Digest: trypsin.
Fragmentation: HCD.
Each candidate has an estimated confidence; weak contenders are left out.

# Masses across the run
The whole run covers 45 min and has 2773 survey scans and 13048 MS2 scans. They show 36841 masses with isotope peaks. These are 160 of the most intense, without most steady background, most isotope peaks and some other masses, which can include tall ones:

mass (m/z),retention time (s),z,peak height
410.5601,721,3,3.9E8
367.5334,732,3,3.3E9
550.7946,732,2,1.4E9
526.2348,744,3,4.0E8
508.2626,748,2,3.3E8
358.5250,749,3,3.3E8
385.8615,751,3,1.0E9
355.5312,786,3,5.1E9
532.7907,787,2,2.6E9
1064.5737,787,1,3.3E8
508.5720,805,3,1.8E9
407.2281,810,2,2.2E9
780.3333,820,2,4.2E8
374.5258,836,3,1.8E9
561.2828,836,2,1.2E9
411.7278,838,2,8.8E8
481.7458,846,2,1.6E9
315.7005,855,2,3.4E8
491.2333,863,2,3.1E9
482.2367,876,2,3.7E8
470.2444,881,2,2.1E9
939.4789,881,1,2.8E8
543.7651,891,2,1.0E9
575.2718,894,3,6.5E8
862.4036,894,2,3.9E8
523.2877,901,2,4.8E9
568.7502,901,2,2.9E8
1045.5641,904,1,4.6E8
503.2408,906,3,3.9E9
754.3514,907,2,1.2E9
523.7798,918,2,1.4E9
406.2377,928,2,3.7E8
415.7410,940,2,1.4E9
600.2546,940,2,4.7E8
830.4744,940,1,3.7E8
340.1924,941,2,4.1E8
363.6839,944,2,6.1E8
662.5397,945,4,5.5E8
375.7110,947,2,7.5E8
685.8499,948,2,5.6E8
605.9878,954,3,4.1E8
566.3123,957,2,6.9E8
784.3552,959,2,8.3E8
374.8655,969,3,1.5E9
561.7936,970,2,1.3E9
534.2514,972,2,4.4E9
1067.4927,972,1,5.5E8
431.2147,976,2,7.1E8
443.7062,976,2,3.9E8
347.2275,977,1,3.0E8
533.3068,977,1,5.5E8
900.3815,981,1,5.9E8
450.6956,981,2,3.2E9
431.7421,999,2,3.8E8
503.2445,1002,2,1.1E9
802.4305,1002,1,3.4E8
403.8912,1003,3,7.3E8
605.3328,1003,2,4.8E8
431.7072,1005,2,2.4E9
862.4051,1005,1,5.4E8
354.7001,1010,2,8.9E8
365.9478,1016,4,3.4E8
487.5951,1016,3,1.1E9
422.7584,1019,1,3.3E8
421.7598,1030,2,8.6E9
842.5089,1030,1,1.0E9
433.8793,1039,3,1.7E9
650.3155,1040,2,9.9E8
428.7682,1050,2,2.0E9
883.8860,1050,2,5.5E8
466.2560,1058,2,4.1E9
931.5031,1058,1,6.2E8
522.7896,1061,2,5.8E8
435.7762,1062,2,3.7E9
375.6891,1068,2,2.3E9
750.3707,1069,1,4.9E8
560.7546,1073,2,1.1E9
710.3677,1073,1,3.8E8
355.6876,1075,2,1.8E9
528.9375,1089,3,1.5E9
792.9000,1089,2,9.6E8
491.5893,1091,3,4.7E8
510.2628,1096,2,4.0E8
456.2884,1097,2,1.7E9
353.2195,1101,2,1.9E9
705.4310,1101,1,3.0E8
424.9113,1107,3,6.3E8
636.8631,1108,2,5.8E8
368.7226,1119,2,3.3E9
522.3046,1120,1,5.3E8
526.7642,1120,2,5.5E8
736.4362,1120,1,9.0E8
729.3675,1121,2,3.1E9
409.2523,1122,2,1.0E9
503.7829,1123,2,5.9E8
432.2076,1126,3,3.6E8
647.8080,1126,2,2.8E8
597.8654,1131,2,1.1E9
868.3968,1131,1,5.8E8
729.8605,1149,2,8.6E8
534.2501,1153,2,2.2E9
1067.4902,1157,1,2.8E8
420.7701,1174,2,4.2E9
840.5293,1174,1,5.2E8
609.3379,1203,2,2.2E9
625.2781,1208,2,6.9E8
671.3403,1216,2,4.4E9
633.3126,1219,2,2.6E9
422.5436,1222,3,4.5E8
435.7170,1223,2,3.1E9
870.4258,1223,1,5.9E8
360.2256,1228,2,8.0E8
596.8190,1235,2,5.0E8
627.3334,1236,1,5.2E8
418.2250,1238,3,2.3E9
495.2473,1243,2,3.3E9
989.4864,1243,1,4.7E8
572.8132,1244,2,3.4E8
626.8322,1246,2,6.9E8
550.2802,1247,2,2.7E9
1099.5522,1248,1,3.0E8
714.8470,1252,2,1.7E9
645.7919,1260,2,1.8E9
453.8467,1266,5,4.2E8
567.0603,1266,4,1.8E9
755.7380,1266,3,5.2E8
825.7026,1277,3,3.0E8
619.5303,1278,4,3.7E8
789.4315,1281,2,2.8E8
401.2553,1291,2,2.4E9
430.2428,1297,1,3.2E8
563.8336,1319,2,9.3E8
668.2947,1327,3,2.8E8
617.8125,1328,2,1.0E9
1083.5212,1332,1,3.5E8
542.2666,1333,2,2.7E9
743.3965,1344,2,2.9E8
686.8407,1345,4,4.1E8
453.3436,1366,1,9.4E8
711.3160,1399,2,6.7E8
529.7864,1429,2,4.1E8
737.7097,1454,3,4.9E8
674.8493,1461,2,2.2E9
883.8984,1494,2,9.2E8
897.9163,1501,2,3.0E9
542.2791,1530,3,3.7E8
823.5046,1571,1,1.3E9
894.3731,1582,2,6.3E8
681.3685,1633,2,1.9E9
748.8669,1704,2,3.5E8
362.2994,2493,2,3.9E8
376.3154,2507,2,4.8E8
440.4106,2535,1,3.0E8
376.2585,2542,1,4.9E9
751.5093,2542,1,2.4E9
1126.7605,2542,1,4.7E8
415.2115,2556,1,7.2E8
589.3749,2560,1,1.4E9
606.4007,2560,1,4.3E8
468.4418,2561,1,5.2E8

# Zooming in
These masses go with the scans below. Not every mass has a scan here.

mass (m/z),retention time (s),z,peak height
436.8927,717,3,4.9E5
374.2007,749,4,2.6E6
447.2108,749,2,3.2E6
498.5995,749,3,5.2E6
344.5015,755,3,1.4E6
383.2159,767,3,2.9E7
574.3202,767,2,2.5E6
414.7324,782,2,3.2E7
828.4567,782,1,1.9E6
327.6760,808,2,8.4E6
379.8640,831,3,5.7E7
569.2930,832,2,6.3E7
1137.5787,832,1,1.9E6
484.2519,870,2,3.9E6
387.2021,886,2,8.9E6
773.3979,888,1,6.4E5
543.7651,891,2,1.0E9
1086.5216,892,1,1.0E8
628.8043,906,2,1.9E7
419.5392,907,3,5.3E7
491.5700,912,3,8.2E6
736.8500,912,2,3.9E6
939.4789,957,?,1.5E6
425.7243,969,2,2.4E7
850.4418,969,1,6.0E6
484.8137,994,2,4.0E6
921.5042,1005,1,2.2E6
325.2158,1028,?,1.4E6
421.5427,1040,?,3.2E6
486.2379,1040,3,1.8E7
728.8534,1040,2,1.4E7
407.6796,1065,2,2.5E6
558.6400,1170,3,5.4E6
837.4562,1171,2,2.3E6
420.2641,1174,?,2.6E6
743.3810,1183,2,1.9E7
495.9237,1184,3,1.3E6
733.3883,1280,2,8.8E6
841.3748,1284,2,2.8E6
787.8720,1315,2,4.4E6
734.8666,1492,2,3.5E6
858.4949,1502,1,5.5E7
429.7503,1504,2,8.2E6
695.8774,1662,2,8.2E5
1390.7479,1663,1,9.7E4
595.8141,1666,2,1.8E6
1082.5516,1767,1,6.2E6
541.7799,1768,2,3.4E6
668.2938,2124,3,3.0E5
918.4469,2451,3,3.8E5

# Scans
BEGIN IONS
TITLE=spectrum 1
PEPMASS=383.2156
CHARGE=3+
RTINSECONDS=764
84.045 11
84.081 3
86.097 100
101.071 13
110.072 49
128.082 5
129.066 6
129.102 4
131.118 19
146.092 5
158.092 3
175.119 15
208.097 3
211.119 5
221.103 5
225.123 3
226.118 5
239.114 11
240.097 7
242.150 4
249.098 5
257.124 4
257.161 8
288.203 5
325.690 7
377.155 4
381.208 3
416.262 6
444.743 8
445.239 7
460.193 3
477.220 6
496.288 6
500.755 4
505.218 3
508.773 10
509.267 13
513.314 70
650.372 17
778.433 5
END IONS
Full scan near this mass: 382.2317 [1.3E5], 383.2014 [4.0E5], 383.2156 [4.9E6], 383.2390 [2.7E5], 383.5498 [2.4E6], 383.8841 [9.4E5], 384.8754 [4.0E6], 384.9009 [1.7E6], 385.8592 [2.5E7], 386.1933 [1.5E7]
Annotation: 175.119 y1, 288.203 y2, 416.262 y3, 513.314 y4, 257.161 y4²⁺, 650.372 y5, 325.690 y5²⁺, 778.433 y6, 242.150 b2, 158.092 y1-NH3, 496.288 y4-NH3, 381.208 y6-NH3²⁺, 445.239 y7-NH3²⁺, 509.267 y8-NH3²⁺, 225.123 b2-NH3, 226.118 PQ internal, 257.124 QQ internal, 84.045 immonium Q-NH3, 86.097 immonium L/I, 101.071 immonium Q, 110.072 immonium H
Proposed peptide: LQQQHPQLR
Est. probability: 0.99
Other contenders: none found

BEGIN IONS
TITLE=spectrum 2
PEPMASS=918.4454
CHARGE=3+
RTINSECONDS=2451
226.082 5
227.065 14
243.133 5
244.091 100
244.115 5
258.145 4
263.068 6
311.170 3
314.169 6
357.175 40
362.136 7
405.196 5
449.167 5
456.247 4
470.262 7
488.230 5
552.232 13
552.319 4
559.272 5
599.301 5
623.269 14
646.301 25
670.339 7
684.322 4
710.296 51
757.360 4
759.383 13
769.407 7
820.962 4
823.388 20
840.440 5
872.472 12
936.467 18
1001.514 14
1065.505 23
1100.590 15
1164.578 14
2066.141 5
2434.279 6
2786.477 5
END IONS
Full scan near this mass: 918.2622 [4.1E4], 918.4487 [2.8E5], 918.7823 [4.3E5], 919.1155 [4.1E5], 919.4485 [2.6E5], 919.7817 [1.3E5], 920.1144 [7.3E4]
Annotation: 405.196 y3, 552.232 y4, 623.269 y5, 710.296 y6, 823.388 y7, 936.467 y8, 1065.505 y9, 1164.578 y10, 244.091 b2, 357.175 b3, 470.262 b4, 599.301 b5, 670.339 b6, 769.407 b7, 840.440 b8, 258.145 y2-H2O, 488.230 y4-CH4SO, 559.272 y5-CH4SO, 646.301 y6-CH4SO, 759.383 y7-CH4SO, 872.472 y8-CH4SO, 1001.514 y9-CH4SO, 226.082 b2-H2O, 227.065 b2-NH3, 243.133 IE internal, 263.068 M(+15.99)D internal, 314.169 IEA internal, 362.136 VM(+15.99)D internal, 449.167 SVM(+15.99)D internal
Proposed peptide: DQIIEAVAAMSVM(+15.99)DVVELISAM(+15.99)EEK
Est. probability: 0.55
Other contenders: DQIIEAVAAM(+15.99)SVMDVVELISAM(+15.99)EEK (0.45)
The peaks do not settle the modification site.

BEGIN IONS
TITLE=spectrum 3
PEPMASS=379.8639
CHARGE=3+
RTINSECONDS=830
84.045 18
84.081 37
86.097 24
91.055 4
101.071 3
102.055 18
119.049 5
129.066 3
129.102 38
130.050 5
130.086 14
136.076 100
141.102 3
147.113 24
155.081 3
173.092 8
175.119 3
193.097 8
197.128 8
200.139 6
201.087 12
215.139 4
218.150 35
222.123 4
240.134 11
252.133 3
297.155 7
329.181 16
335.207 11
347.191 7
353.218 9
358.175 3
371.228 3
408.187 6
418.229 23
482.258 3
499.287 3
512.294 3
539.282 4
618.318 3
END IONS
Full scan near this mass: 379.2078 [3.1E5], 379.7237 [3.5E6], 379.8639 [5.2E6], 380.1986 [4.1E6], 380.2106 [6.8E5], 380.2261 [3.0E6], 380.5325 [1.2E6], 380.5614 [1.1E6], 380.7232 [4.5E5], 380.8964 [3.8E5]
Annotation: 147.113 y1, 218.150 y2, 347.191 y3, 418.229 y4, 371.228 b3, 129.102 y1-H2O, 130.086 y1-NH3, 200.139 y2-H2O, 329.181 y3-H2O, 240.134 b2-H2O, 353.218 b3-H2O, 482.258 b4-H2O, 539.282 b5-H2O, 102.055 a1, 173.092 AE-CO internal, 201.087 AE internal, 84.045 immonium E-H2O, 84.081 immonium K-NH3, 86.097 immonium L/I, 136.076 immonium Y
Proposed peptide: EKLEGYAEAK
Est. probability: 0.99
Other contenders: none found

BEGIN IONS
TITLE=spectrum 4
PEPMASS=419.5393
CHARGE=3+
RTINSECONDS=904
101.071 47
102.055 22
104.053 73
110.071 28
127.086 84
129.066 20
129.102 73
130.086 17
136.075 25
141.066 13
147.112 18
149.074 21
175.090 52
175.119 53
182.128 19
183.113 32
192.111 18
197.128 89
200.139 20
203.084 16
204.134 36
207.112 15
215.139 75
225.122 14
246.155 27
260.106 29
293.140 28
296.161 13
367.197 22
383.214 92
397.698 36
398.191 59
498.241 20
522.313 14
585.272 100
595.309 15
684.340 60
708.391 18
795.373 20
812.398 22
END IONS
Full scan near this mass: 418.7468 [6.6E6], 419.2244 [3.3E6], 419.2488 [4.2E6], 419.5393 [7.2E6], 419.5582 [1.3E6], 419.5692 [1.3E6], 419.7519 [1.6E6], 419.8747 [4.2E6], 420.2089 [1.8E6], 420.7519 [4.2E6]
Annotation: 175.119 y1, 246.155 y2, 383.214 y3, 192.111 y3²⁺, 498.241 y4, 585.272 y5, 293.140 y5²⁺, 684.340 y6, 812.398 y7, 795.373 y7-NH3, 397.698 y7-H2O²⁺, 398.191 y7-NH3²⁺, 225.122 b2-H2O, 296.161 b3-H2O, 102.055 a1, 215.139 a2, 175.090 AM-CO internal, 203.084 AM internal, 260.106 MQ internal, 101.071 immonium Q, 104.053 immonium M, 110.071 immonium H
Proposed peptide: ELAMQVSDHAR
Est. probability: 0.99
Other contenders: none found

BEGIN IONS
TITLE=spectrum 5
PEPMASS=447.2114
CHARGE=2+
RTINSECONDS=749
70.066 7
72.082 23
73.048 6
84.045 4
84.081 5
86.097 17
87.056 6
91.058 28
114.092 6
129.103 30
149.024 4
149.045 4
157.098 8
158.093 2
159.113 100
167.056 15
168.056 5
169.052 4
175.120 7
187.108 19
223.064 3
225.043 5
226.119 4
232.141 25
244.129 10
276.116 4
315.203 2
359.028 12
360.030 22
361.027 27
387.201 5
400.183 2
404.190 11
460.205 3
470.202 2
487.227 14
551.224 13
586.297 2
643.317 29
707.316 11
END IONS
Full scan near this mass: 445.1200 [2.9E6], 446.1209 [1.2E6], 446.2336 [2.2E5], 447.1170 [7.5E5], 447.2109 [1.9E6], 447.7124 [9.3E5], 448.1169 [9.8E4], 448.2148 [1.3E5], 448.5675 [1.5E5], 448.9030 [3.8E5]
Annotation: 175.120 y1, 232.141 y2, 404.190 y4, 551.224 y5, 276.116 y5²⁺, 707.316 y7, 187.108 b2, 244.129 b3, 158.093 y1-NH3, 487.227 y5-CH4SO, 586.297 y6-CH4SO, 643.317 y7-CH4SO, 226.119 b3-H2O, 159.113 a2, 129.103 VG-CO internal, 157.098 VG internal, 72.082 immonium V
Proposed peptide: SVGVM(+15.99)GDGR
Est. probability: 0.99
Other contenders: none found

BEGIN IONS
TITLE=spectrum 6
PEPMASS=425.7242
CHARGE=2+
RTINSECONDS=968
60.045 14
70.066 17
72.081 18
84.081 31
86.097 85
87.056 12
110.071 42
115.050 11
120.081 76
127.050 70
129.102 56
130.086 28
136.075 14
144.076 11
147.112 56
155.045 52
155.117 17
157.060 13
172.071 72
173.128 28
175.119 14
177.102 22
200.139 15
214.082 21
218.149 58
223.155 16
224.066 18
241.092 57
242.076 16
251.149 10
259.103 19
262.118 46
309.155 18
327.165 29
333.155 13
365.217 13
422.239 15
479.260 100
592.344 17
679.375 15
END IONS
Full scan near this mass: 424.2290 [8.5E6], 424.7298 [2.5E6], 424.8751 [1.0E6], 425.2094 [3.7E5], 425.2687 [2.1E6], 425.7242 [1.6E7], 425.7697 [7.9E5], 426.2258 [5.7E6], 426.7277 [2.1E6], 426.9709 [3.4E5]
Annotation: 147.112 y1, 218.149 y2, 365.217 y3, 422.239 y4, 479.260 y5, 592.344 y6, 679.375 y7, 172.071 b2, 259.103 b3, 129.102 y1-H2O, 130.086 y1-NH3, 200.139 y2-H2O, 155.045 b2-NH3, 241.092 b3-H2O, 242.076 b3-NH3, 144.076 a2, 115.050 GG internal, 262.118 GGF internal, 333.155 GGFA internal, 60.045 immonium S, 84.081 immonium K-NH3, 86.097 immonium L/I, 87.056 immonium N, 120.081 immonium F
Proposed peptide: GNSLGGFAK
Est. probability: 0.99
Other contenders: none found

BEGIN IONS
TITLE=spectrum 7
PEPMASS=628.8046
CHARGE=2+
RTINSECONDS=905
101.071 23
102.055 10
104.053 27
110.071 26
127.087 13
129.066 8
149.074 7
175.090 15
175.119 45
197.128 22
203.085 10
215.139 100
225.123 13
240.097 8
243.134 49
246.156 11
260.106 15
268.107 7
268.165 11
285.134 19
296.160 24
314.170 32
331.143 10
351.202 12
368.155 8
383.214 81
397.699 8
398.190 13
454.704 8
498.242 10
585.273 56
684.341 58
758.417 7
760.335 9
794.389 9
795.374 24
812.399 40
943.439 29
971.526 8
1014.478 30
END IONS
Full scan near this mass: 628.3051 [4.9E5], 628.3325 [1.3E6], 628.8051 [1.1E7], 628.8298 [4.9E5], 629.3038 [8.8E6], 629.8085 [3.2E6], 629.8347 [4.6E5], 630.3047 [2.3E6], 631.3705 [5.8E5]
The same neutral mass as scan 4, at another charge and at about the same time. The peaks in common include scan 4's y1, y2, y3, y4, y5, y6 and y7.
Annotation: 175.119 y1, 246.156 y2, 383.214 y3, 498.242 y4, 585.273 y5, 684.341 y6, 812.399 y7, 943.439 y8, 1014.478 y9, 243.134 b2, 314.170 b3, 794.389 y7-H2O, 795.374 y7-NH3, 397.699 y7-H2O²⁺, 398.190 y7-NH3²⁺, 225.123 b2-H2O, 296.160 b3-H2O, 102.055 a1, 215.139 a2, 175.090 AM-CO internal, 203.085 AM internal, 260.106 MQ internal, 331.143 AMQ internal, 101.071 immonium Q, 104.053 immonium M, 110.071 immonium H
Proposed peptide: ELAMQVSDHAR
Est. probability: 0.99
Other contenders: none found

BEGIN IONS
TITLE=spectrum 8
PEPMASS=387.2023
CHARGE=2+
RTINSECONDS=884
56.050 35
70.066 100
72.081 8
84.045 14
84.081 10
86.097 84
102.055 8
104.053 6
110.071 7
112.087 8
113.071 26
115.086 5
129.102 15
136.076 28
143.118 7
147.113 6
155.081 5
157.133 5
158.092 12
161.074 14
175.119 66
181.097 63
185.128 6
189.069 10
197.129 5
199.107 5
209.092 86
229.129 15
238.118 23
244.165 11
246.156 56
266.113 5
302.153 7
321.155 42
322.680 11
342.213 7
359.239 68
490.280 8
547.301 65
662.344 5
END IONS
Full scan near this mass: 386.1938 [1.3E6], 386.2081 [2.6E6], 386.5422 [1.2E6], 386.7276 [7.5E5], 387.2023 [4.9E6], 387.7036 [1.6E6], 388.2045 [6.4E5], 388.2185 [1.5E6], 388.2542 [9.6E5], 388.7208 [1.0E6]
Annotation: 175.119 y1, 246.156 y2, 359.239 y3, 490.280 y4, 547.301 y5, 322.680 y6²⁺, 158.092 y1-NH3, 229.129 y2-NH3, 342.213 y3-NH3, 209.092 b2-H2O, 266.113 b3-H2O, 102.055 a1, 199.107 a2, 155.081 PG internal, 157.133 LA-CO internal, 161.074 GM-CO internal, 185.128 LA internal, 189.069 GM internal, 302.153 GML internal, 70.066 immonium P, 84.045 immonium E-H2O, 86.097 immonium L/I, 104.053 immonium M, 112.087 immonium R-NH3
Proposed peptide: EPGMLAR
Est. probability: 0.99
Other contenders: none found

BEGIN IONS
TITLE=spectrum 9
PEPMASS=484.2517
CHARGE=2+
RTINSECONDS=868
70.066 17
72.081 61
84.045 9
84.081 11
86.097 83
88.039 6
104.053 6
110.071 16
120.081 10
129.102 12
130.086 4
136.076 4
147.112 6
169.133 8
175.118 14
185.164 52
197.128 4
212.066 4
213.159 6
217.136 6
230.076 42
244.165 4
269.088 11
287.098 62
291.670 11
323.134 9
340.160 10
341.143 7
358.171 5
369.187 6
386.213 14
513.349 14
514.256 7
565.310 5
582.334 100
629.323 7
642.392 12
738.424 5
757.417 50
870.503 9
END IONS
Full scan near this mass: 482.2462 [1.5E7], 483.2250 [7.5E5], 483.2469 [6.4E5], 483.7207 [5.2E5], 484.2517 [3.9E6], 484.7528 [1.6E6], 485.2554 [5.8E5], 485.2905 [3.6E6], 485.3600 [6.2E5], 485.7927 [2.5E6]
Annotation: 175.118 y1, 386.213 y4, 582.334 y6, 291.670 y6²⁺, 738.424 y8, 230.076 b2, 287.098 b3, 369.187 y4-NH3, 565.310 y6-NH3, 212.066 b2-H2O, 269.088 b3-H2O, 88.039 a1, 169.133 VP-CO internal, 197.128 VP internal, 70.066 immonium P, 72.081 immonium V
Proposed peptide: DNGVPVGPGR
Est. probability: 0.99
Other contenders: none found

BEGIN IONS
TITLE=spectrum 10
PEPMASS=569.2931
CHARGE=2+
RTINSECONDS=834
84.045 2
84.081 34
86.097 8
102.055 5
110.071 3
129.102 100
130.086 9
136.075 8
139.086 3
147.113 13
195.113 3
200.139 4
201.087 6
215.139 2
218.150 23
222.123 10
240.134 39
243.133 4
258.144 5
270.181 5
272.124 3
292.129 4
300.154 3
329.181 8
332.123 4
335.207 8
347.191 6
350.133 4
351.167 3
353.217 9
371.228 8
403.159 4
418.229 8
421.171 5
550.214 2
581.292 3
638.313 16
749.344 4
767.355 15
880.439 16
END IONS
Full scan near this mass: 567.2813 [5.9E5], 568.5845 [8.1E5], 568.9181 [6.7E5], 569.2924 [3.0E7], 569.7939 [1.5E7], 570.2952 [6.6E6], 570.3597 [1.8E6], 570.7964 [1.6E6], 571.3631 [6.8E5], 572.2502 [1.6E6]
Same neutral mass as scan 3, in a different charge state and at about the same time. The peaks in common include scan 3's b3, y1, y2, y3 and y4.
Annotation: 147.113 y1, 218.150 y2, 347.191 y3, 418.229 y4, 581.292 y5, 638.313 y6, 767.355 y7, 880.439 y8, 258.144 b2, 371.228 b3, 129.102 y1-H2O, 130.086 y1-NH3, 200.139 y2-H2O, 329.181 y3-H2O, 749.344 y7-H2O, 240.134 b2-H2O, 353.217 b3-H2O, 102.055 a1, 201.087 AE internal, 215.139 LE-CO internal, 243.133 LE internal, 272.124 AEA internal, 292.129 GYA internal, 300.154 LEG internal, 332.123 EGY-H2O internal, 350.133 EGY internal, 421.171 EGYA internal, 84.045 immonium E-H2O, 84.081 immonium K-NH3, 86.097 immonium L/I, 136.075 immonium Y
Proposed peptide: EKLEGYAEAK
Est. probability: 0.99
Other contenders: none found

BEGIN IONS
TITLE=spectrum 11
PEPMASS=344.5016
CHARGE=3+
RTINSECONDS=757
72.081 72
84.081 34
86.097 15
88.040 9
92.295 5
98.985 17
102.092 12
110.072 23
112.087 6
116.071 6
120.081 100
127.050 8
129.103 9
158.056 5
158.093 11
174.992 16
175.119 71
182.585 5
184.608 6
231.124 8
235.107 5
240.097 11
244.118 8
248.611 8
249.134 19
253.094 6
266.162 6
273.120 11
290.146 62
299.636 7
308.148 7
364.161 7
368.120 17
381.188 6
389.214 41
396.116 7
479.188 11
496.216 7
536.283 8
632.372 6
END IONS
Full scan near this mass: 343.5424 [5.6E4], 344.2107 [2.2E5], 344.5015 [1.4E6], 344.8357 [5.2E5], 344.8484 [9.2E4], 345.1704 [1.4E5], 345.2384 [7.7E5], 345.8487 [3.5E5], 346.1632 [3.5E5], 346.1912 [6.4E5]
Annotation: 175.119 y1, 290.146 y2, 389.214 y3, 536.283 y4, 266.162 b2, 381.188 b3, 496.216 b4, 248.611 b4²⁺, 158.093 y1-NH3, 273.120 y2-NH3, 249.134 b2-NH3, 364.161 b3-NH3, 182.585 b3-NH3²⁺, 479.188 b4-NH3, 240.097 b4-NH3²⁺, 253.094 HD internal, 368.120 HDD internal, 72.081 immonium V, 84.081 immonium K-NH3, 88.040 immonium D, 110.072 immonium H, 112.087 immonium R-NH3, 120.081 immonium F
Proposed peptide: KHDDFVDR
Est. probability: 0.99
Other contenders: none found

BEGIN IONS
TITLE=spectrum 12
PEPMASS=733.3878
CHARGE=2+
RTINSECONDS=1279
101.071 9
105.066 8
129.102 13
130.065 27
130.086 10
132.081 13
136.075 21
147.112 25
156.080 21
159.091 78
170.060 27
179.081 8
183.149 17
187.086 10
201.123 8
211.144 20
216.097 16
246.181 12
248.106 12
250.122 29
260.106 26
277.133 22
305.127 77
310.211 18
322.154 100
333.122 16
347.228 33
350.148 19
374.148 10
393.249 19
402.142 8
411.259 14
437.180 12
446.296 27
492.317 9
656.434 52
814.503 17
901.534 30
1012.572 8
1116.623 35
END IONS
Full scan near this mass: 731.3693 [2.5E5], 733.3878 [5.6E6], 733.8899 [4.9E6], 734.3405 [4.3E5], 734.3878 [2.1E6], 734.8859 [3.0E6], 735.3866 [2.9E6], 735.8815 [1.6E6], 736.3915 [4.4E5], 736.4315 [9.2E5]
Annotation: 147.112 y1, 246.181 y2, 347.228 y3, 446.296 y4, 656.434 y6, 814.503 y8, 901.534 y9, 1116.623 y11, 350.148 b2, 437.180 b3, 129.102 y1-H2O, 130.086 y1-NH3, 1012.572 y10-NH3, 322.154 a2, 183.149 PI-CO internal, 201.123 VT internal, 211.144 PI internal, 216.097 SQ internal, 310.211 PIV internal, 411.259 TPIV internal, 101.071 immonium Q, 136.075 immonium Y, 159.091 immonium W
Proposed peptide: WYSQSGTPIVTVK
Est. probability: 0.99
Other contenders: none found

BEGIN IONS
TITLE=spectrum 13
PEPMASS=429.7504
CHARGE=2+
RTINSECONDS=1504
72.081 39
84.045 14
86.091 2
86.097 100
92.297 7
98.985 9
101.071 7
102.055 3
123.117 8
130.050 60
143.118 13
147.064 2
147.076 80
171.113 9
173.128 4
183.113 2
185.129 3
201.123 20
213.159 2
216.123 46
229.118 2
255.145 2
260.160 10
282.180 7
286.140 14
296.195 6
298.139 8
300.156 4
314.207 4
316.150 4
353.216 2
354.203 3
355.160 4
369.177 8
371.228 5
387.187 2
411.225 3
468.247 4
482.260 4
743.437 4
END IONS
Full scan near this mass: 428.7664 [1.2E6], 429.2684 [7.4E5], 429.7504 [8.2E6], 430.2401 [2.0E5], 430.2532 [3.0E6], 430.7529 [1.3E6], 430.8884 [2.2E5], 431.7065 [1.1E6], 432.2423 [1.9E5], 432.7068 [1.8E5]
Annotation: 147.076 y1, 260.160 y2, 171.113 b2, 286.140 b3, 130.050 y1-NH3, 468.247 b5-H2O, 143.118 a2, 173.128 IS-CO internal, 183.113 IS-H2O internal, 201.123 IS internal, 229.118 DI internal, 296.195 ISL-H2O internal, 298.139 DIS-H2O internal, 300.156 ADI internal, 314.207 ISL internal, 316.150 DIS internal, 387.187 ADIS internal, 72.081 immonium V, 84.045 immonium Q-NH3, 86.097 immonium L/I, 101.071 immonium Q
Proposed peptide: VADISLLQ
Est. probability: 0.90
Other contenders: none found

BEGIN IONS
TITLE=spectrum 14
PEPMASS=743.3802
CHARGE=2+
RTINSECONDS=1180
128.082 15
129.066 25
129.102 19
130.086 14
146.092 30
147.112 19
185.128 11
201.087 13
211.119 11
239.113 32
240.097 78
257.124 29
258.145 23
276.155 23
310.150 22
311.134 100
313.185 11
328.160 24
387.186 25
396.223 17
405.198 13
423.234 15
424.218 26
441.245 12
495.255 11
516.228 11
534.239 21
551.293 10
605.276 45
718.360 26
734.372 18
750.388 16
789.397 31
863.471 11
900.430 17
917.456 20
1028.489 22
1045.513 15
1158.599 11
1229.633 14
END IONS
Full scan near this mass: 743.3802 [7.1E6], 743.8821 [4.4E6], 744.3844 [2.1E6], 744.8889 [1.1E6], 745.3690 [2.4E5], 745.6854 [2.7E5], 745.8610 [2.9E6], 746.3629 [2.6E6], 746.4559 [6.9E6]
Annotation: 147.112 y1, 276.155 y2, 405.198 y3, 534.239 y4, 605.276 y5, 718.360 y6, 789.397 y7, 917.456 y8, 1045.513 y9, 1158.599 y10, 1229.633 y11, 257.124 b2, 328.160 b3, 441.245 b4, 129.102 y1-H2O, 130.086 y1-NH3, 258.145 y2-H2O, 387.186 y3-H2O, 516.228 y4-H2O, 900.430 y8-NH3, 1028.489 y9-NH3, 239.113 b2-H2O, 240.097 b2-NH3, 310.150 b3-H2O, 311.134 b3-NH3, 423.234 b4-H2O, 424.218 b4-NH3, 551.293 b5-H2O, 750.388 b7-H2O, 863.471 b8-H2O, 734.372 p-H2O²⁺, 185.128 AL internal, 201.087 AE internal, 313.185 QAL internal
Proposed peptide: QQALQQALAEEEK
Est. probability: 0.99
Other contenders: none found

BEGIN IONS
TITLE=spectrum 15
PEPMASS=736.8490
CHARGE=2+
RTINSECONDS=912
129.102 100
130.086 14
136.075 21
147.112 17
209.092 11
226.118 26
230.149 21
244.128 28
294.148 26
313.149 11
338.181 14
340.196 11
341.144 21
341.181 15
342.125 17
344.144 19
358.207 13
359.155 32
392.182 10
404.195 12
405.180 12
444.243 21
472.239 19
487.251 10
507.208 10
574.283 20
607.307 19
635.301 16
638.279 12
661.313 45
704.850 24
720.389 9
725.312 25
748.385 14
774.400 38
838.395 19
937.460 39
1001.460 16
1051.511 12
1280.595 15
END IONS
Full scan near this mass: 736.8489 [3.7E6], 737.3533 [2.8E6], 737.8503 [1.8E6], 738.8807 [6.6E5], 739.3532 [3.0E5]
Annotation: 147.112 y1, 294.148 y2, 638.279 y5, 725.312 y6, 838.395 y7, 1001.460 y8, 244.128 b2, 359.155 b3, 472.239 b4, 635.301 b5, 748.385 b6, 129.102 y1-H2O, 130.086 y1-NH3, 230.149 y2-CH4SO, 358.207 y3-CH4SO, 404.195 y3-H2O, 405.180 y3-NH3, 487.251 y4-CH4SO, 574.283 y5-CH4SO, 661.313 y6-CH4SO, 774.400 y7-CH4SO, 937.460 y8-CH4SO, 1280.595 y11-CH4SO, 226.118 b2-H2O, 341.144 b3-H2O, 342.125 b3-NH3, 444.243 a4, 607.307 a5, 720.389 a6, 704.850 p-CH4SO²⁺, 344.144 DDL internal, 392.182 DLY internal, 507.208 DDLY internal, 136.075 immonium Y
Proposed peptide: KDDLYLSSEQM(+15.99)K
Est. probability: 0.99
Other contenders: none found

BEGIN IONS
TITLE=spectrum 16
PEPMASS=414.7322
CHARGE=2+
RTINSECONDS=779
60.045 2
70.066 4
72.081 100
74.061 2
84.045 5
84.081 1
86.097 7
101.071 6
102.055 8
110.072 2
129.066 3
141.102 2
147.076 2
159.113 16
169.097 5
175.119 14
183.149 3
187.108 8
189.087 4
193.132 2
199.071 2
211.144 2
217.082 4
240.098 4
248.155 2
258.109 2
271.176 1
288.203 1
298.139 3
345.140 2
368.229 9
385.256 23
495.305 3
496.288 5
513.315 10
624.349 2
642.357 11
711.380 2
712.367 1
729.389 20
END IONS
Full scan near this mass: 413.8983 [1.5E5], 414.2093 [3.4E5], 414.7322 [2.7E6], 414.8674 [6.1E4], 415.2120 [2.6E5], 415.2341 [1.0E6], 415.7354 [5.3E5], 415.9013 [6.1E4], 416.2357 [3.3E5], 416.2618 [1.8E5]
Annotation: 175.119 y1, 288.203 y2, 385.256 y3, 513.315 y4, 642.357 y5, 729.389 y6, 187.108 b2, 271.176 y2-NH3, 368.229 y3-NH3, 495.305 y4-H2O, 496.288 y4-NH3, 624.349 y5-H2O, 711.380 y6-H2O, 712.367 y6-NH3, 169.097 b2-H2O, 298.139 b3-H2O, 159.113 a2, 183.149 PI-CO internal, 189.087 SE-CO internal, 199.071 SE-H2O internal, 211.144 PI internal, 217.082 SE internal, 240.098 EQ-H2O internal, 258.109 EQ internal, 345.140 SEQ internal, 60.045 immonium S, 70.066 immonium P, 72.081 immonium V, 84.045 immonium E-H2O, 86.097 immonium L/I, 101.071 immonium Q, 102.055 immonium E
Proposed peptide: VSEQPIR
Est. probability: 0.99
Other contenders: none found

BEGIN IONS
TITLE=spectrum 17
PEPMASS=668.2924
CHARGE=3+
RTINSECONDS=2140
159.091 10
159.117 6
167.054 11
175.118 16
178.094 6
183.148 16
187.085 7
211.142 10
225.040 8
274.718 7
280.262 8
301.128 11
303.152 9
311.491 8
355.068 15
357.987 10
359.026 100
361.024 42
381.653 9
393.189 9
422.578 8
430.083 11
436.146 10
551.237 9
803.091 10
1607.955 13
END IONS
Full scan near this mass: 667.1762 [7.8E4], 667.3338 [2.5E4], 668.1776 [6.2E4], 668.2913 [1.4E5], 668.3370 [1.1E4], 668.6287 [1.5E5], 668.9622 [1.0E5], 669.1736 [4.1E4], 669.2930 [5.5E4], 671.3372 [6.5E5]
Annotation: no assignments
Proposed peptide: unassigned

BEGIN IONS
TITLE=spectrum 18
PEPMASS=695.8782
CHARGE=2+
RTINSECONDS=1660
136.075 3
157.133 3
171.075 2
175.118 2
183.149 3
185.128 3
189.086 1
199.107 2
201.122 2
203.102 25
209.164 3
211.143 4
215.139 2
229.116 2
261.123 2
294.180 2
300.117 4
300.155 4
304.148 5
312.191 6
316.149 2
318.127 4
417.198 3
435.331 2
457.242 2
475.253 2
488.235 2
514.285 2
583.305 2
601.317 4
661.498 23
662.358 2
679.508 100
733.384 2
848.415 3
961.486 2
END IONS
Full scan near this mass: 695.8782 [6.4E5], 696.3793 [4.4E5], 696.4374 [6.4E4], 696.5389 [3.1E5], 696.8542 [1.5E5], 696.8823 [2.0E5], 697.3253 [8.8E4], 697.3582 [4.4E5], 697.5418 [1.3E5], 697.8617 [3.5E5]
Annotation: 203.102 y2, 304.148 y3, 514.285 y5, 189.086 b2, 318.127 b3, 417.198 b4, 601.317 b6, 171.075 b2-H2O, 300.117 b3-H2O, 583.305 b6-H2O, 294.180 PIT-H2O internal, 312.191 PIT internal, 316.149 SEV internal, 475.253 YPIT internal, 136.075 immonium Y
Proposed peptide: TSEVIAIYPITPS
Est. probability: 0.99
Other contenders: none found

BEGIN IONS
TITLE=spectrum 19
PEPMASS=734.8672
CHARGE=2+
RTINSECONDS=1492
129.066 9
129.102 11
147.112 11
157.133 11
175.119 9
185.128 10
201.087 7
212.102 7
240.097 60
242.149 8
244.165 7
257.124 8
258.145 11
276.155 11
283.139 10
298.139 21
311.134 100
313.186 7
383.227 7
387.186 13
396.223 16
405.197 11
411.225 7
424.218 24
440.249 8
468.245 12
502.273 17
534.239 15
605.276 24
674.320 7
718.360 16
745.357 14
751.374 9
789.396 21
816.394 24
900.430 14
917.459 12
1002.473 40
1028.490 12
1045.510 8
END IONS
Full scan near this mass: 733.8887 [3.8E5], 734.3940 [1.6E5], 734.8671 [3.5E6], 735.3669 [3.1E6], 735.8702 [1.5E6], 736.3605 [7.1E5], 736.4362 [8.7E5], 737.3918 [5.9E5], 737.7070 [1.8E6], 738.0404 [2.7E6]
Against scan 14, the neutral mass is about 17.03 Da lighter. The peaks in common include that scan's y2, y3, y4, y5, y6, y7, y8 and y9. Shifted by that mass: scan 14's b2 to 240.097, b3 to 311.134, b4 to 424.218.
Annotation: 147.112 y1, 276.155 y2, 405.197 y3, 534.239 y4, 605.276 y5, 718.360 y6, 789.396 y7, 917.459 y8, 1045.510 y9, 240.097 b2, 311.134 b3, 424.218 b4, 751.374 b7, 129.102 y1-H2O, 258.145 y2-H2O, 387.186 y3-H2O, 900.430 y8-NH3, 1028.490 y9-NH3, 212.102 a2, 283.139 a3, 396.223 a4, 157.133 AL-CO internal, 185.128 AL internal, 201.087 AE internal, 242.149 LQ internal, 257.124 QQ internal, 313.186 QAL internal
Proposed peptide: (-17.03)-QQALQQALAEEEK
Est. probability: 0.99
Other contenders: none found

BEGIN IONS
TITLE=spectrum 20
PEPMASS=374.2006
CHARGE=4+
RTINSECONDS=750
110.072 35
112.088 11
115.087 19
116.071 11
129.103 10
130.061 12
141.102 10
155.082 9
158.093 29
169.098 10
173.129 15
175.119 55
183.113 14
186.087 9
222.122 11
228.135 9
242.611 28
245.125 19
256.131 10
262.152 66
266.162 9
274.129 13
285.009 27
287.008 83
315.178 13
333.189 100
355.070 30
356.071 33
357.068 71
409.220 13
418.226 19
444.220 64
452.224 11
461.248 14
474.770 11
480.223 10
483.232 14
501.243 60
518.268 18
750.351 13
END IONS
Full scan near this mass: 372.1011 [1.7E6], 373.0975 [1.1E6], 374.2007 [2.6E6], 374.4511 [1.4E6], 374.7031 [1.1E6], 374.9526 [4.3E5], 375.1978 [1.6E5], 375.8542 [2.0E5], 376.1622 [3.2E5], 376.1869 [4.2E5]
Annotation: 175.119 y1, 262.152 y2, 333.189 y3, 461.248 y4, 518.268 y5, 228.135 b2, 480.223 b4, 158.093 y1-NH3, 245.125 y2-NH3, 315.178 y3-H2O, 444.220 y4-NH3, 222.122 y4-H2O²⁺, 501.243 y5-NH3, 452.224 a4, 141.102 PA-CO internal, 169.098 PA internal, 186.087 GQ internal, 256.131 PAS internal, 266.162 HK internal, 110.072 immonium H, 112.088 immonium R-NH3
Proposed peptide: LNDHKPASIGQASR
Est. probability: 0.99
Other contenders: none found

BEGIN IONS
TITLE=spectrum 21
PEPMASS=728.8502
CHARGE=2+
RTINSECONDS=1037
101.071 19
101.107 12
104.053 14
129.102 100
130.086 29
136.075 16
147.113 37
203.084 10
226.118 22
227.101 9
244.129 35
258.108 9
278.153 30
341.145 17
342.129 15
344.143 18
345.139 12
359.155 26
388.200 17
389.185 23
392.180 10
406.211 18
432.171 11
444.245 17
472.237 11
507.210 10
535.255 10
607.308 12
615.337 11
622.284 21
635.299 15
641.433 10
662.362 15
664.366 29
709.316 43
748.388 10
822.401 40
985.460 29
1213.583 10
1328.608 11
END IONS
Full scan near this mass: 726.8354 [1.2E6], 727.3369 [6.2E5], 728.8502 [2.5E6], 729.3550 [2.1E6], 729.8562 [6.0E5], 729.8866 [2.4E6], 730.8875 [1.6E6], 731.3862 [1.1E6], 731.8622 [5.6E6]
Compared with scan 15, this peptide measures about 16.00 Da lighter. Shared peaks include that scan's b2, b3, b4, b5, b6 and y1. Shifted by that mass: that scan's y2 to 278.153, y5 to 622.284, y6 to 709.316, y7 to 822.401, y8 to 985.460.
Annotation: 147.113 y1, 278.153 y2, 406.211 y3, 535.255 y4, 622.284 y5, 709.316 y6, 822.401 y7, 985.460 y8, 1213.583 y10, 1328.608 y11, 244.129 b2, 359.155 b3, 472.237 b4, 635.299 b5, 748.388 b6, 129.102 y1-H2O, 130.086 y1-NH3, 388.200 y3-H2O, 389.185 y3-NH3, 226.118 b2-H2O, 227.101 b2-NH3, 341.145 b3-H2O, 342.129 b3-NH3, 101.107 a1, 444.245 a4, 607.308 a5, 258.108 EQ internal, 344.143 DDL internal, 345.139 SEQ internal, 392.180 DLY internal, 432.171 SSEQ internal, 507.210 DDLY internal, 101.071 immonium Q, 104.053 immonium M, 136.075 immonium Y
Proposed peptide: KDDLYLSSEQMK
Est. probability: 0.99
Other contenders: none found

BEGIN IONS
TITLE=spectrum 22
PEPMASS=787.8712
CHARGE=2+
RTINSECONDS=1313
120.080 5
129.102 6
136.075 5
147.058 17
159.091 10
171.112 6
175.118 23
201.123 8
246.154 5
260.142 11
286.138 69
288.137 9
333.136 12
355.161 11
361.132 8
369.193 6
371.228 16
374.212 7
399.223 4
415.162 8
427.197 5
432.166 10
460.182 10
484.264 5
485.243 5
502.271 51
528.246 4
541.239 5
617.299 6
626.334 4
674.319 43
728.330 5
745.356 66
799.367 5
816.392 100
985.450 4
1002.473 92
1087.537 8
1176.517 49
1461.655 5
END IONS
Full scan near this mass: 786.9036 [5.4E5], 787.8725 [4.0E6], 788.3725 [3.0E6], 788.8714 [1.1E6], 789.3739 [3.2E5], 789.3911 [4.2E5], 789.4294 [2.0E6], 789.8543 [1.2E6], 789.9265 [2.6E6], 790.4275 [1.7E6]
Annotation: no assignments
Proposed peptide: not identified

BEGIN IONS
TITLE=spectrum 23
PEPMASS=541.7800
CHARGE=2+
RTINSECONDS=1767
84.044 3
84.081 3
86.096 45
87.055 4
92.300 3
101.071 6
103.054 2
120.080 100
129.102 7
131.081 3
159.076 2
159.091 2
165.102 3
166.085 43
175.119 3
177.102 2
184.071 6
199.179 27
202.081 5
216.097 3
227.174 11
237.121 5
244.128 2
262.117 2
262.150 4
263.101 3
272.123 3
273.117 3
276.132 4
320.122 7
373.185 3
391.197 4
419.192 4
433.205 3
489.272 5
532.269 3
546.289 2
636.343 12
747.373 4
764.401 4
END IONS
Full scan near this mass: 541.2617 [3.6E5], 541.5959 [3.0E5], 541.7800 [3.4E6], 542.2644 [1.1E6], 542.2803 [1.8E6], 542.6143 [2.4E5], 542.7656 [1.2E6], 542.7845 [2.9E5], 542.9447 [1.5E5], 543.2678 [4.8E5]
Annotation: 166.085 y1, 237.121 y2, 227.174 b2, 489.272 b4, 546.289 b5, 199.179 a2, 131.081 SA-CO internal, 159.076 SA internal, 184.071 NS-H2O internal, 202.081 NS internal, 263.101 FD internal, 272.123 DGV internal, 273.117 NSA internal, 320.122 FDG internal, 419.192 FDGV internal, 433.205 IFDG internal, 86.096 immonium L/I, 87.055 immonium N, 120.080 immonium F
Proposed peptide: IIFDGVNSAF
Est. probability: 0.98
Other contenders: none found

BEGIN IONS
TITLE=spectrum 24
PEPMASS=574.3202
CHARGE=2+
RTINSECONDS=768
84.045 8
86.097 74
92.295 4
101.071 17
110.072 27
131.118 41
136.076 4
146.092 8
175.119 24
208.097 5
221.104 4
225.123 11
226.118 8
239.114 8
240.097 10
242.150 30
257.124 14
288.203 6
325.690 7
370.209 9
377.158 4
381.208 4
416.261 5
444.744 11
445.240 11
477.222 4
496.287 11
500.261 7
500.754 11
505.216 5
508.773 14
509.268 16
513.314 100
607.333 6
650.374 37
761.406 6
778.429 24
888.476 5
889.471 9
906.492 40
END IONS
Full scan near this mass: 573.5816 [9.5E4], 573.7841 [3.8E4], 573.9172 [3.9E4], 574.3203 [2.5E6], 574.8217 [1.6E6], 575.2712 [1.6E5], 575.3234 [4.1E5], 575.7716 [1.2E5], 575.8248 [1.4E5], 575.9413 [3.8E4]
Same neutral mass as scan 1, at another charge and at about the same time. Recurring here: scan 1's b2, y1, y2, y3, y4, y5, y5²⁺ and y6.
Annotation: 175.119 y1, 288.203 y2, 416.261 y3, 513.314 y4, 650.374 y5, 325.690 y5²⁺, 778.429 y6, 906.492 y7, 242.150 b2, 370.209 b3, 496.287 y4-NH3, 761.406 y6-NH3, 381.208 y6-NH3²⁺, 889.471 y7-NH3, 445.240 y7-NH3²⁺, 509.268 y8-NH3²⁺, 225.123 b2-NH3, 226.118 PQ internal, 257.124 QQ internal, 84.045 immonium Q-NH3, 86.097 immonium L/I, 101.071 immonium Q, 110.072 immonium H
Proposed peptide: LQQQHPQLR
Est. probability: 0.99
Other contenders: none found

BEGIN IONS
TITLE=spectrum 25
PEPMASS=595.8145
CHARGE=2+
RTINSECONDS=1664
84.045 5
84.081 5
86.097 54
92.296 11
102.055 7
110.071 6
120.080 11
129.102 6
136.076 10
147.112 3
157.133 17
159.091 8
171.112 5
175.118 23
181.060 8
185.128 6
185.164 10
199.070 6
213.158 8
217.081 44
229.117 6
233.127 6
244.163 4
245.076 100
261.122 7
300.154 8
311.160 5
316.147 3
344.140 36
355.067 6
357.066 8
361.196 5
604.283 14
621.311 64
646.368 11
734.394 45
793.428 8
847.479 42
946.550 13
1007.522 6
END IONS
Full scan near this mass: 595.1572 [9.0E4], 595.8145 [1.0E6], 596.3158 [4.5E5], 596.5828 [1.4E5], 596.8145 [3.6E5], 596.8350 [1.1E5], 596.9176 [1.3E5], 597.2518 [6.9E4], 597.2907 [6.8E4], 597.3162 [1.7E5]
Annotation: 175.118 y1, 361.196 y2, 621.311 y4, 311.160 y4²⁺, 734.394 y5, 847.479 y6, 946.550 y7, 245.076 b2, 344.140 b3, 604.283 y4-NH3, 217.081 a2, 316.147 a3, 185.164 VI-CO internal, 213.158 VI internal, 229.117 EV internal, 233.127 PY-CO internal, 261.122 PY internal, 84.045 immonium E-H2O, 86.097 immonium L/I, 102.055 immonium E, 136.076 immonium Y, 159.091 immonium W
Proposed peptide: DEVILPYWR
Est. probability: 0.99
Other contenders: none found

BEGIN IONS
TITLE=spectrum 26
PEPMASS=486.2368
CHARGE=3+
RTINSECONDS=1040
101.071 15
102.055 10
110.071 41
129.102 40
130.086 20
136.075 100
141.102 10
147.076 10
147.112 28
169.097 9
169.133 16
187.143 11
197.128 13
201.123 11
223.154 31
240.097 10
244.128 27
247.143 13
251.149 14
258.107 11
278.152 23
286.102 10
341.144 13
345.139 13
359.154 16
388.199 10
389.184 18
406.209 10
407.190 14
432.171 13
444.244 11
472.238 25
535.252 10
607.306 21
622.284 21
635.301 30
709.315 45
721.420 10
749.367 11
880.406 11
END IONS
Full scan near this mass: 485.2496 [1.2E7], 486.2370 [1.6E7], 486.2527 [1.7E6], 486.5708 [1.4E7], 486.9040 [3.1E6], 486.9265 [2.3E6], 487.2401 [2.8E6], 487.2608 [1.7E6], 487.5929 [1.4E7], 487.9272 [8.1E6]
Same neutral mass as scan 21, in a different charge state and at about the same time. The peaks in common include scan 21's b4, b5, y1, y2, y3, y4, y5 and y6.
Annotation: 147.112 y1, 278.152 y2, 406.209 y3, 535.252 y4, 622.284 y5, 709.315 y6, 244.128 b2, 359.154 b3, 472.238 b4, 635.301 b5, 129.102 y1-H2O, 130.086 y1-NH3, 388.199 y3-H2O, 389.184 y3-NH3, 341.144 b3-H2O, 444.244 a4, 607.306 a5, 201.123 LS internal, 240.097 EQ-H2O internal, 258.107 EQ internal, 345.139 SEQ internal, 432.171 SSEQ internal, 101.071 immonium Q, 102.055 immonium E, 136.075 immonium Y
Proposed peptide: KDDLYLSSEQMK
Est. probability: 0.99
Other contenders: none found

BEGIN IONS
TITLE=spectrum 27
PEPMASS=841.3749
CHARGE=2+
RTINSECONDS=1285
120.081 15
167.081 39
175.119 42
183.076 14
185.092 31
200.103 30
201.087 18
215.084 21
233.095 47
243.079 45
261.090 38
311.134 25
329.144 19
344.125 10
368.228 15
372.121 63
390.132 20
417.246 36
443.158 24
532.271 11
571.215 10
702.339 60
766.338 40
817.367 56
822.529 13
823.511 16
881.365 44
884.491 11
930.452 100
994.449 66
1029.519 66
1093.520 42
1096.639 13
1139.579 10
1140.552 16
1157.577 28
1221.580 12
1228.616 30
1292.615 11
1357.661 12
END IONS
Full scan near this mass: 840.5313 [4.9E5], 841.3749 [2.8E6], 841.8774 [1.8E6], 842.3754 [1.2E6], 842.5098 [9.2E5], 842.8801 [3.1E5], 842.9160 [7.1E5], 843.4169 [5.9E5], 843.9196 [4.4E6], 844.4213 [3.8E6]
Annotation: 175.119 y1, 417.246 y3, 532.271 y4, 766.338 y6, 881.365 y7, 994.449 y8, 1093.520 y9, 1221.580 y10, 1292.615 y11, 261.090 b2, 390.132 b3, 702.339 y6-CH4SO, 817.367 y7-CH4SO, 930.452 y8-CH4SO, 1029.519 y9-CH4SO, 1157.577 y10-CH4SO, 1228.616 y11-CH4SO, 1357.661 y12-CH4SO, 243.079 b2-H2O, 372.121 b3-H2O, 443.158 b4-H2O, 571.215 b5-H2O, 233.095 a2, 183.076 EA-H2O internal, 200.103 AQ internal, 201.087 EA internal, 311.134 EAQ-H2O internal, 329.144 EAQ internal
Proposed peptide: EMEAQVLDSM(+15.99)DLER
Est. probability: 0.99
Other contenders: none found

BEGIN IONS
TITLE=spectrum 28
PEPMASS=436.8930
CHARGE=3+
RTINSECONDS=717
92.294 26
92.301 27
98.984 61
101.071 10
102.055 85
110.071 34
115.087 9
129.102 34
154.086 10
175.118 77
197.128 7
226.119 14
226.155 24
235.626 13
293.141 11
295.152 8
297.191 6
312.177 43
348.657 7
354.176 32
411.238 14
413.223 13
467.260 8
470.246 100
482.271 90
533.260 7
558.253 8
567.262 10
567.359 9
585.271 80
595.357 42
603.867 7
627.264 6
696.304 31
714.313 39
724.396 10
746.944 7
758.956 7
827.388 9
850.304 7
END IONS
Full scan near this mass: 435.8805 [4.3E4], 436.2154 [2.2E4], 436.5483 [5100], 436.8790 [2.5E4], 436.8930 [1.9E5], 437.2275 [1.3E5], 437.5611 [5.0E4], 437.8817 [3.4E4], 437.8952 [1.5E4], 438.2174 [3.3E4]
Annotation: 175.118 y1, 312.177 y2, 413.223 y3, 470.246 y4, 235.626 y4²⁺, 585.271 y5, 293.141 y5²⁺, 714.313 y6, 827.388 y7, 226.155 b2, 411.238 b4, 482.271 b5, 595.357 b6, 724.396 b7, 295.152 y2-NH3, 567.262 y5-H2O, 696.304 y6-H2O, 348.657 y6-H2O²⁺, 533.260 y10-H2O²⁺, 567.359 a6, 226.119 PQ internal, 354.176 PQGA internal, 467.260 PQGAL internal, 101.071 immonium Q, 102.055 immonium E, 110.071 immonium H
Proposed peptide: KPQGALEDGTHR
Est. probability: 0.99
Other contenders: none found

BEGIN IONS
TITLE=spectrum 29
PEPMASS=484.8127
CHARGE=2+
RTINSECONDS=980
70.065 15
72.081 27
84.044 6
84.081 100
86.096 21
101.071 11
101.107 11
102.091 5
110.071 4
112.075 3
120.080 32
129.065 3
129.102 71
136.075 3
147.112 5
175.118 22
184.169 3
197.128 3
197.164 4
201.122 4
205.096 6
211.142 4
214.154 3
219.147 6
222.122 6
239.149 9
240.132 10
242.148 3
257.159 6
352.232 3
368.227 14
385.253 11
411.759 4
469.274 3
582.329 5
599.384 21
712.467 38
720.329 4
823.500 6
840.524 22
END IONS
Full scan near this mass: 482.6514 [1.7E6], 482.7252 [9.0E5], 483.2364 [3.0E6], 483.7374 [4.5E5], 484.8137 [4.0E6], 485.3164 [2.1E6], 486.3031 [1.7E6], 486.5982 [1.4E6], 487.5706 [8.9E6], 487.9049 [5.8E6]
Annotation: 175.118 y1, 385.253 y3, 599.384 y5, 712.467 y6, 840.524 y7, 257.159 b2, 368.227 y3-NH3, 469.274 y4-NH3, 823.500 y7-NH3, 411.759 y7-H2O²⁺, 239.149 b2-H2O, 240.132 b2-NH3, 352.232 b3-H2O, 101.107 a1, 211.142 PL internal, 214.154 QL-CO internal, 242.148 QL internal, 70.065 immonium P, 84.044 immonium Q-NH3, 84.081 immonium K-NH3, 86.096 immonium L/I, 101.071 immonium Q
Proposed peptide: KQLLTPLR
Est. probability: 0.90
Other contenders: none found

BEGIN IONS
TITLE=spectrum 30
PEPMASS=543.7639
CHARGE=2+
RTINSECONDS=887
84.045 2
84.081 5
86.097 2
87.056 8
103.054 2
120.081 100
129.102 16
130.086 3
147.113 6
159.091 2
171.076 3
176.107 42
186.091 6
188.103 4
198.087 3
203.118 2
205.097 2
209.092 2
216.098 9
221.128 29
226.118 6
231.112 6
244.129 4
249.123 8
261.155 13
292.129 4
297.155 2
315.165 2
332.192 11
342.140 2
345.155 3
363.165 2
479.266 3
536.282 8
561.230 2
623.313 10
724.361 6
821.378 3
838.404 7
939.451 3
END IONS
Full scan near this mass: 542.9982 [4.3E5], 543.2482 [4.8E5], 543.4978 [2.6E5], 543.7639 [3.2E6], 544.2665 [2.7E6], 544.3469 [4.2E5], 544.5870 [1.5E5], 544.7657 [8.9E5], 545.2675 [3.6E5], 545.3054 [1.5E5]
Annotation: 147.113 y1, 261.155 y2, 332.192 y3, 536.282 y5, 623.313 y6, 724.361 y7, 838.404 y8, 939.451 y9, 249.123 b2, 363.165 b3, 129.102 y1-H2O, 130.086 y1-NH3, 244.129 y2-NH3, 315.165 y3-NH3, 821.378 y8-NH3, 231.112 b2-H2O, 345.155 b3-H2O, 221.128 a2, 188.103 TN-CO internal, 198.087 TN-H2O internal, 205.097 GF internal, 216.098 TN internal, 292.129 SGF internal, 84.081 immonium K-NH3, 87.056 immonium N, 120.081 immonium F
Proposed peptide: FTNTSGFANK
Est. probability: 0.99
Other contenders: none found

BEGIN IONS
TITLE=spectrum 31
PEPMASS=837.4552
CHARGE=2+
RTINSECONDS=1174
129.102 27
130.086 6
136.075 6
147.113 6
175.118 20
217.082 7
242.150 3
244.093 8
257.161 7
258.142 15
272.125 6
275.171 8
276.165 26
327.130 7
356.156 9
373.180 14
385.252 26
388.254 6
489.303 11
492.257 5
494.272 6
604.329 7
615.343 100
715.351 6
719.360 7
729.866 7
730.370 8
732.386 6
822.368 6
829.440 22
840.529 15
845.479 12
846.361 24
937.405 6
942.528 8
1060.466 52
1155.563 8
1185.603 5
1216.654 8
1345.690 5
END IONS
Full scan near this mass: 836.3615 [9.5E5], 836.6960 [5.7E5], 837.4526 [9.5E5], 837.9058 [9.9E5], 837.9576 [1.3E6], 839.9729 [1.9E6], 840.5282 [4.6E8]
Annotation: 147.113 y1, 275.171 y2, 388.254 y3, 489.303 y4, 604.329 y5, 732.386 y6, 845.479 y7, 1216.654 y11, 1345.690 y12, 730.370 b7, 829.440 b8, 942.528 b9, 1185.603 b11, 129.102 y1-H2O, 130.086 y1-NH3, 257.161 y2-H2O, 258.142 y2-NH3
Proposed peptide: KSLEGNTVLQDTLQK
Est. probability: 0.99
Other contenders: none found

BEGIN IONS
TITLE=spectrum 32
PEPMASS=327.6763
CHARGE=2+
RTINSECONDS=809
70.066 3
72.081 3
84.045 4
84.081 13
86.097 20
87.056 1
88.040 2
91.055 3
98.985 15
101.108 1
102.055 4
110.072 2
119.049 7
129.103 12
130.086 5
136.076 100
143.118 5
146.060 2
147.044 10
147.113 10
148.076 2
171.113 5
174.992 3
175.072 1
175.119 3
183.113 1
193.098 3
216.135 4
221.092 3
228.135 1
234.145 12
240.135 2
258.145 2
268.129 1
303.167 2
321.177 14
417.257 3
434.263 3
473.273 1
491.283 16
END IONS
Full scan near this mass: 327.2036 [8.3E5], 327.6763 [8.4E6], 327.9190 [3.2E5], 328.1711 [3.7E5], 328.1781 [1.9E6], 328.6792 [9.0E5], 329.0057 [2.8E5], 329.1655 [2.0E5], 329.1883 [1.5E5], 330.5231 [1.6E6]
Annotation: no assignments
Proposed peptide: unassigned

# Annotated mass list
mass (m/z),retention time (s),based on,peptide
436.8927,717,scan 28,KPQGALEDGTHR
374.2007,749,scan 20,LNDHKPASIGQASR
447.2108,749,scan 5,SVGVM(+15.99)GDGR
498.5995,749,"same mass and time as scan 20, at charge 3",LNDHKPASIGQASR
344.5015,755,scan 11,KHDDFVDR
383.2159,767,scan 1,LQQQHPQLR
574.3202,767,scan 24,LQQQHPQLR
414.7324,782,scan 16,VSEQPIR
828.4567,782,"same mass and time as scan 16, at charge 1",VSEQPIR
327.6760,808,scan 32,unknown
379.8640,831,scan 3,EKLEGYAEAK
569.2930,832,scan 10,EKLEGYAEAK
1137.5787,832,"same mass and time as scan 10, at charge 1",EKLEGYAEAK
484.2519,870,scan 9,DNGVPVGPGR
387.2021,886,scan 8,EPGMLAR
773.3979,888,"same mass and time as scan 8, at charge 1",EPGMLAR
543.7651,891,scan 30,FTNTSGFANK
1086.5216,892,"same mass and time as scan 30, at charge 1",FTNTSGFANK
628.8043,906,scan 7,ELAMQVSDHAR
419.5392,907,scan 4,ELAMQVSDHAR
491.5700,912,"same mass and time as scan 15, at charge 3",KDDLYLSSEQM(+15.99)K
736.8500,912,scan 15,KDDLYLSSEQM(+15.99)K
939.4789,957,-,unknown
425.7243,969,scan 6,GNSLGGFAK
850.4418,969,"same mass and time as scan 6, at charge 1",GNSLGGFAK
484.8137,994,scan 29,KQLLTPLR
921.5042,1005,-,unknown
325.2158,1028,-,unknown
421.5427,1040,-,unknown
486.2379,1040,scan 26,KDDLYLSSEQMK
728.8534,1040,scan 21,KDDLYLSSEQMK
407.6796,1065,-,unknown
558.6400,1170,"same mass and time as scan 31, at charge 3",KSLEGNTVLQDTLQK
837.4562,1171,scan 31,KSLEGNTVLQDTLQK
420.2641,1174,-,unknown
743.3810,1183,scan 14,QQALQQALAEEEK
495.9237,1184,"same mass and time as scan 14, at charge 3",QQALQQALAEEEK
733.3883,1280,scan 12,WYSQSGTPIVTVK
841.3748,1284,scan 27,EMEAQVLDSM(+15.99)DLER
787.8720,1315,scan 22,unknown
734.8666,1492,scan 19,(-17.03)-QQALQQALAEEEK
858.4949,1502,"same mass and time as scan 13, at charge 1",VADISLLQ
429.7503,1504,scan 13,VADISLLQ
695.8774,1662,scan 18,TSEVIAIYPITPS
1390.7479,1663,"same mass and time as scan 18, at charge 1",TSEVIAIYPITPS
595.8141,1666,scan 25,DEVILPYWR
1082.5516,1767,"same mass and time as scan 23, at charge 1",IIFDGVNSAF
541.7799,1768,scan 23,IIFDGVNSAF
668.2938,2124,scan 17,unknown
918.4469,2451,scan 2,DQIIEAVAAMSVM(+15.99)DVVELISAM(+15.99)EEK (site uncertain)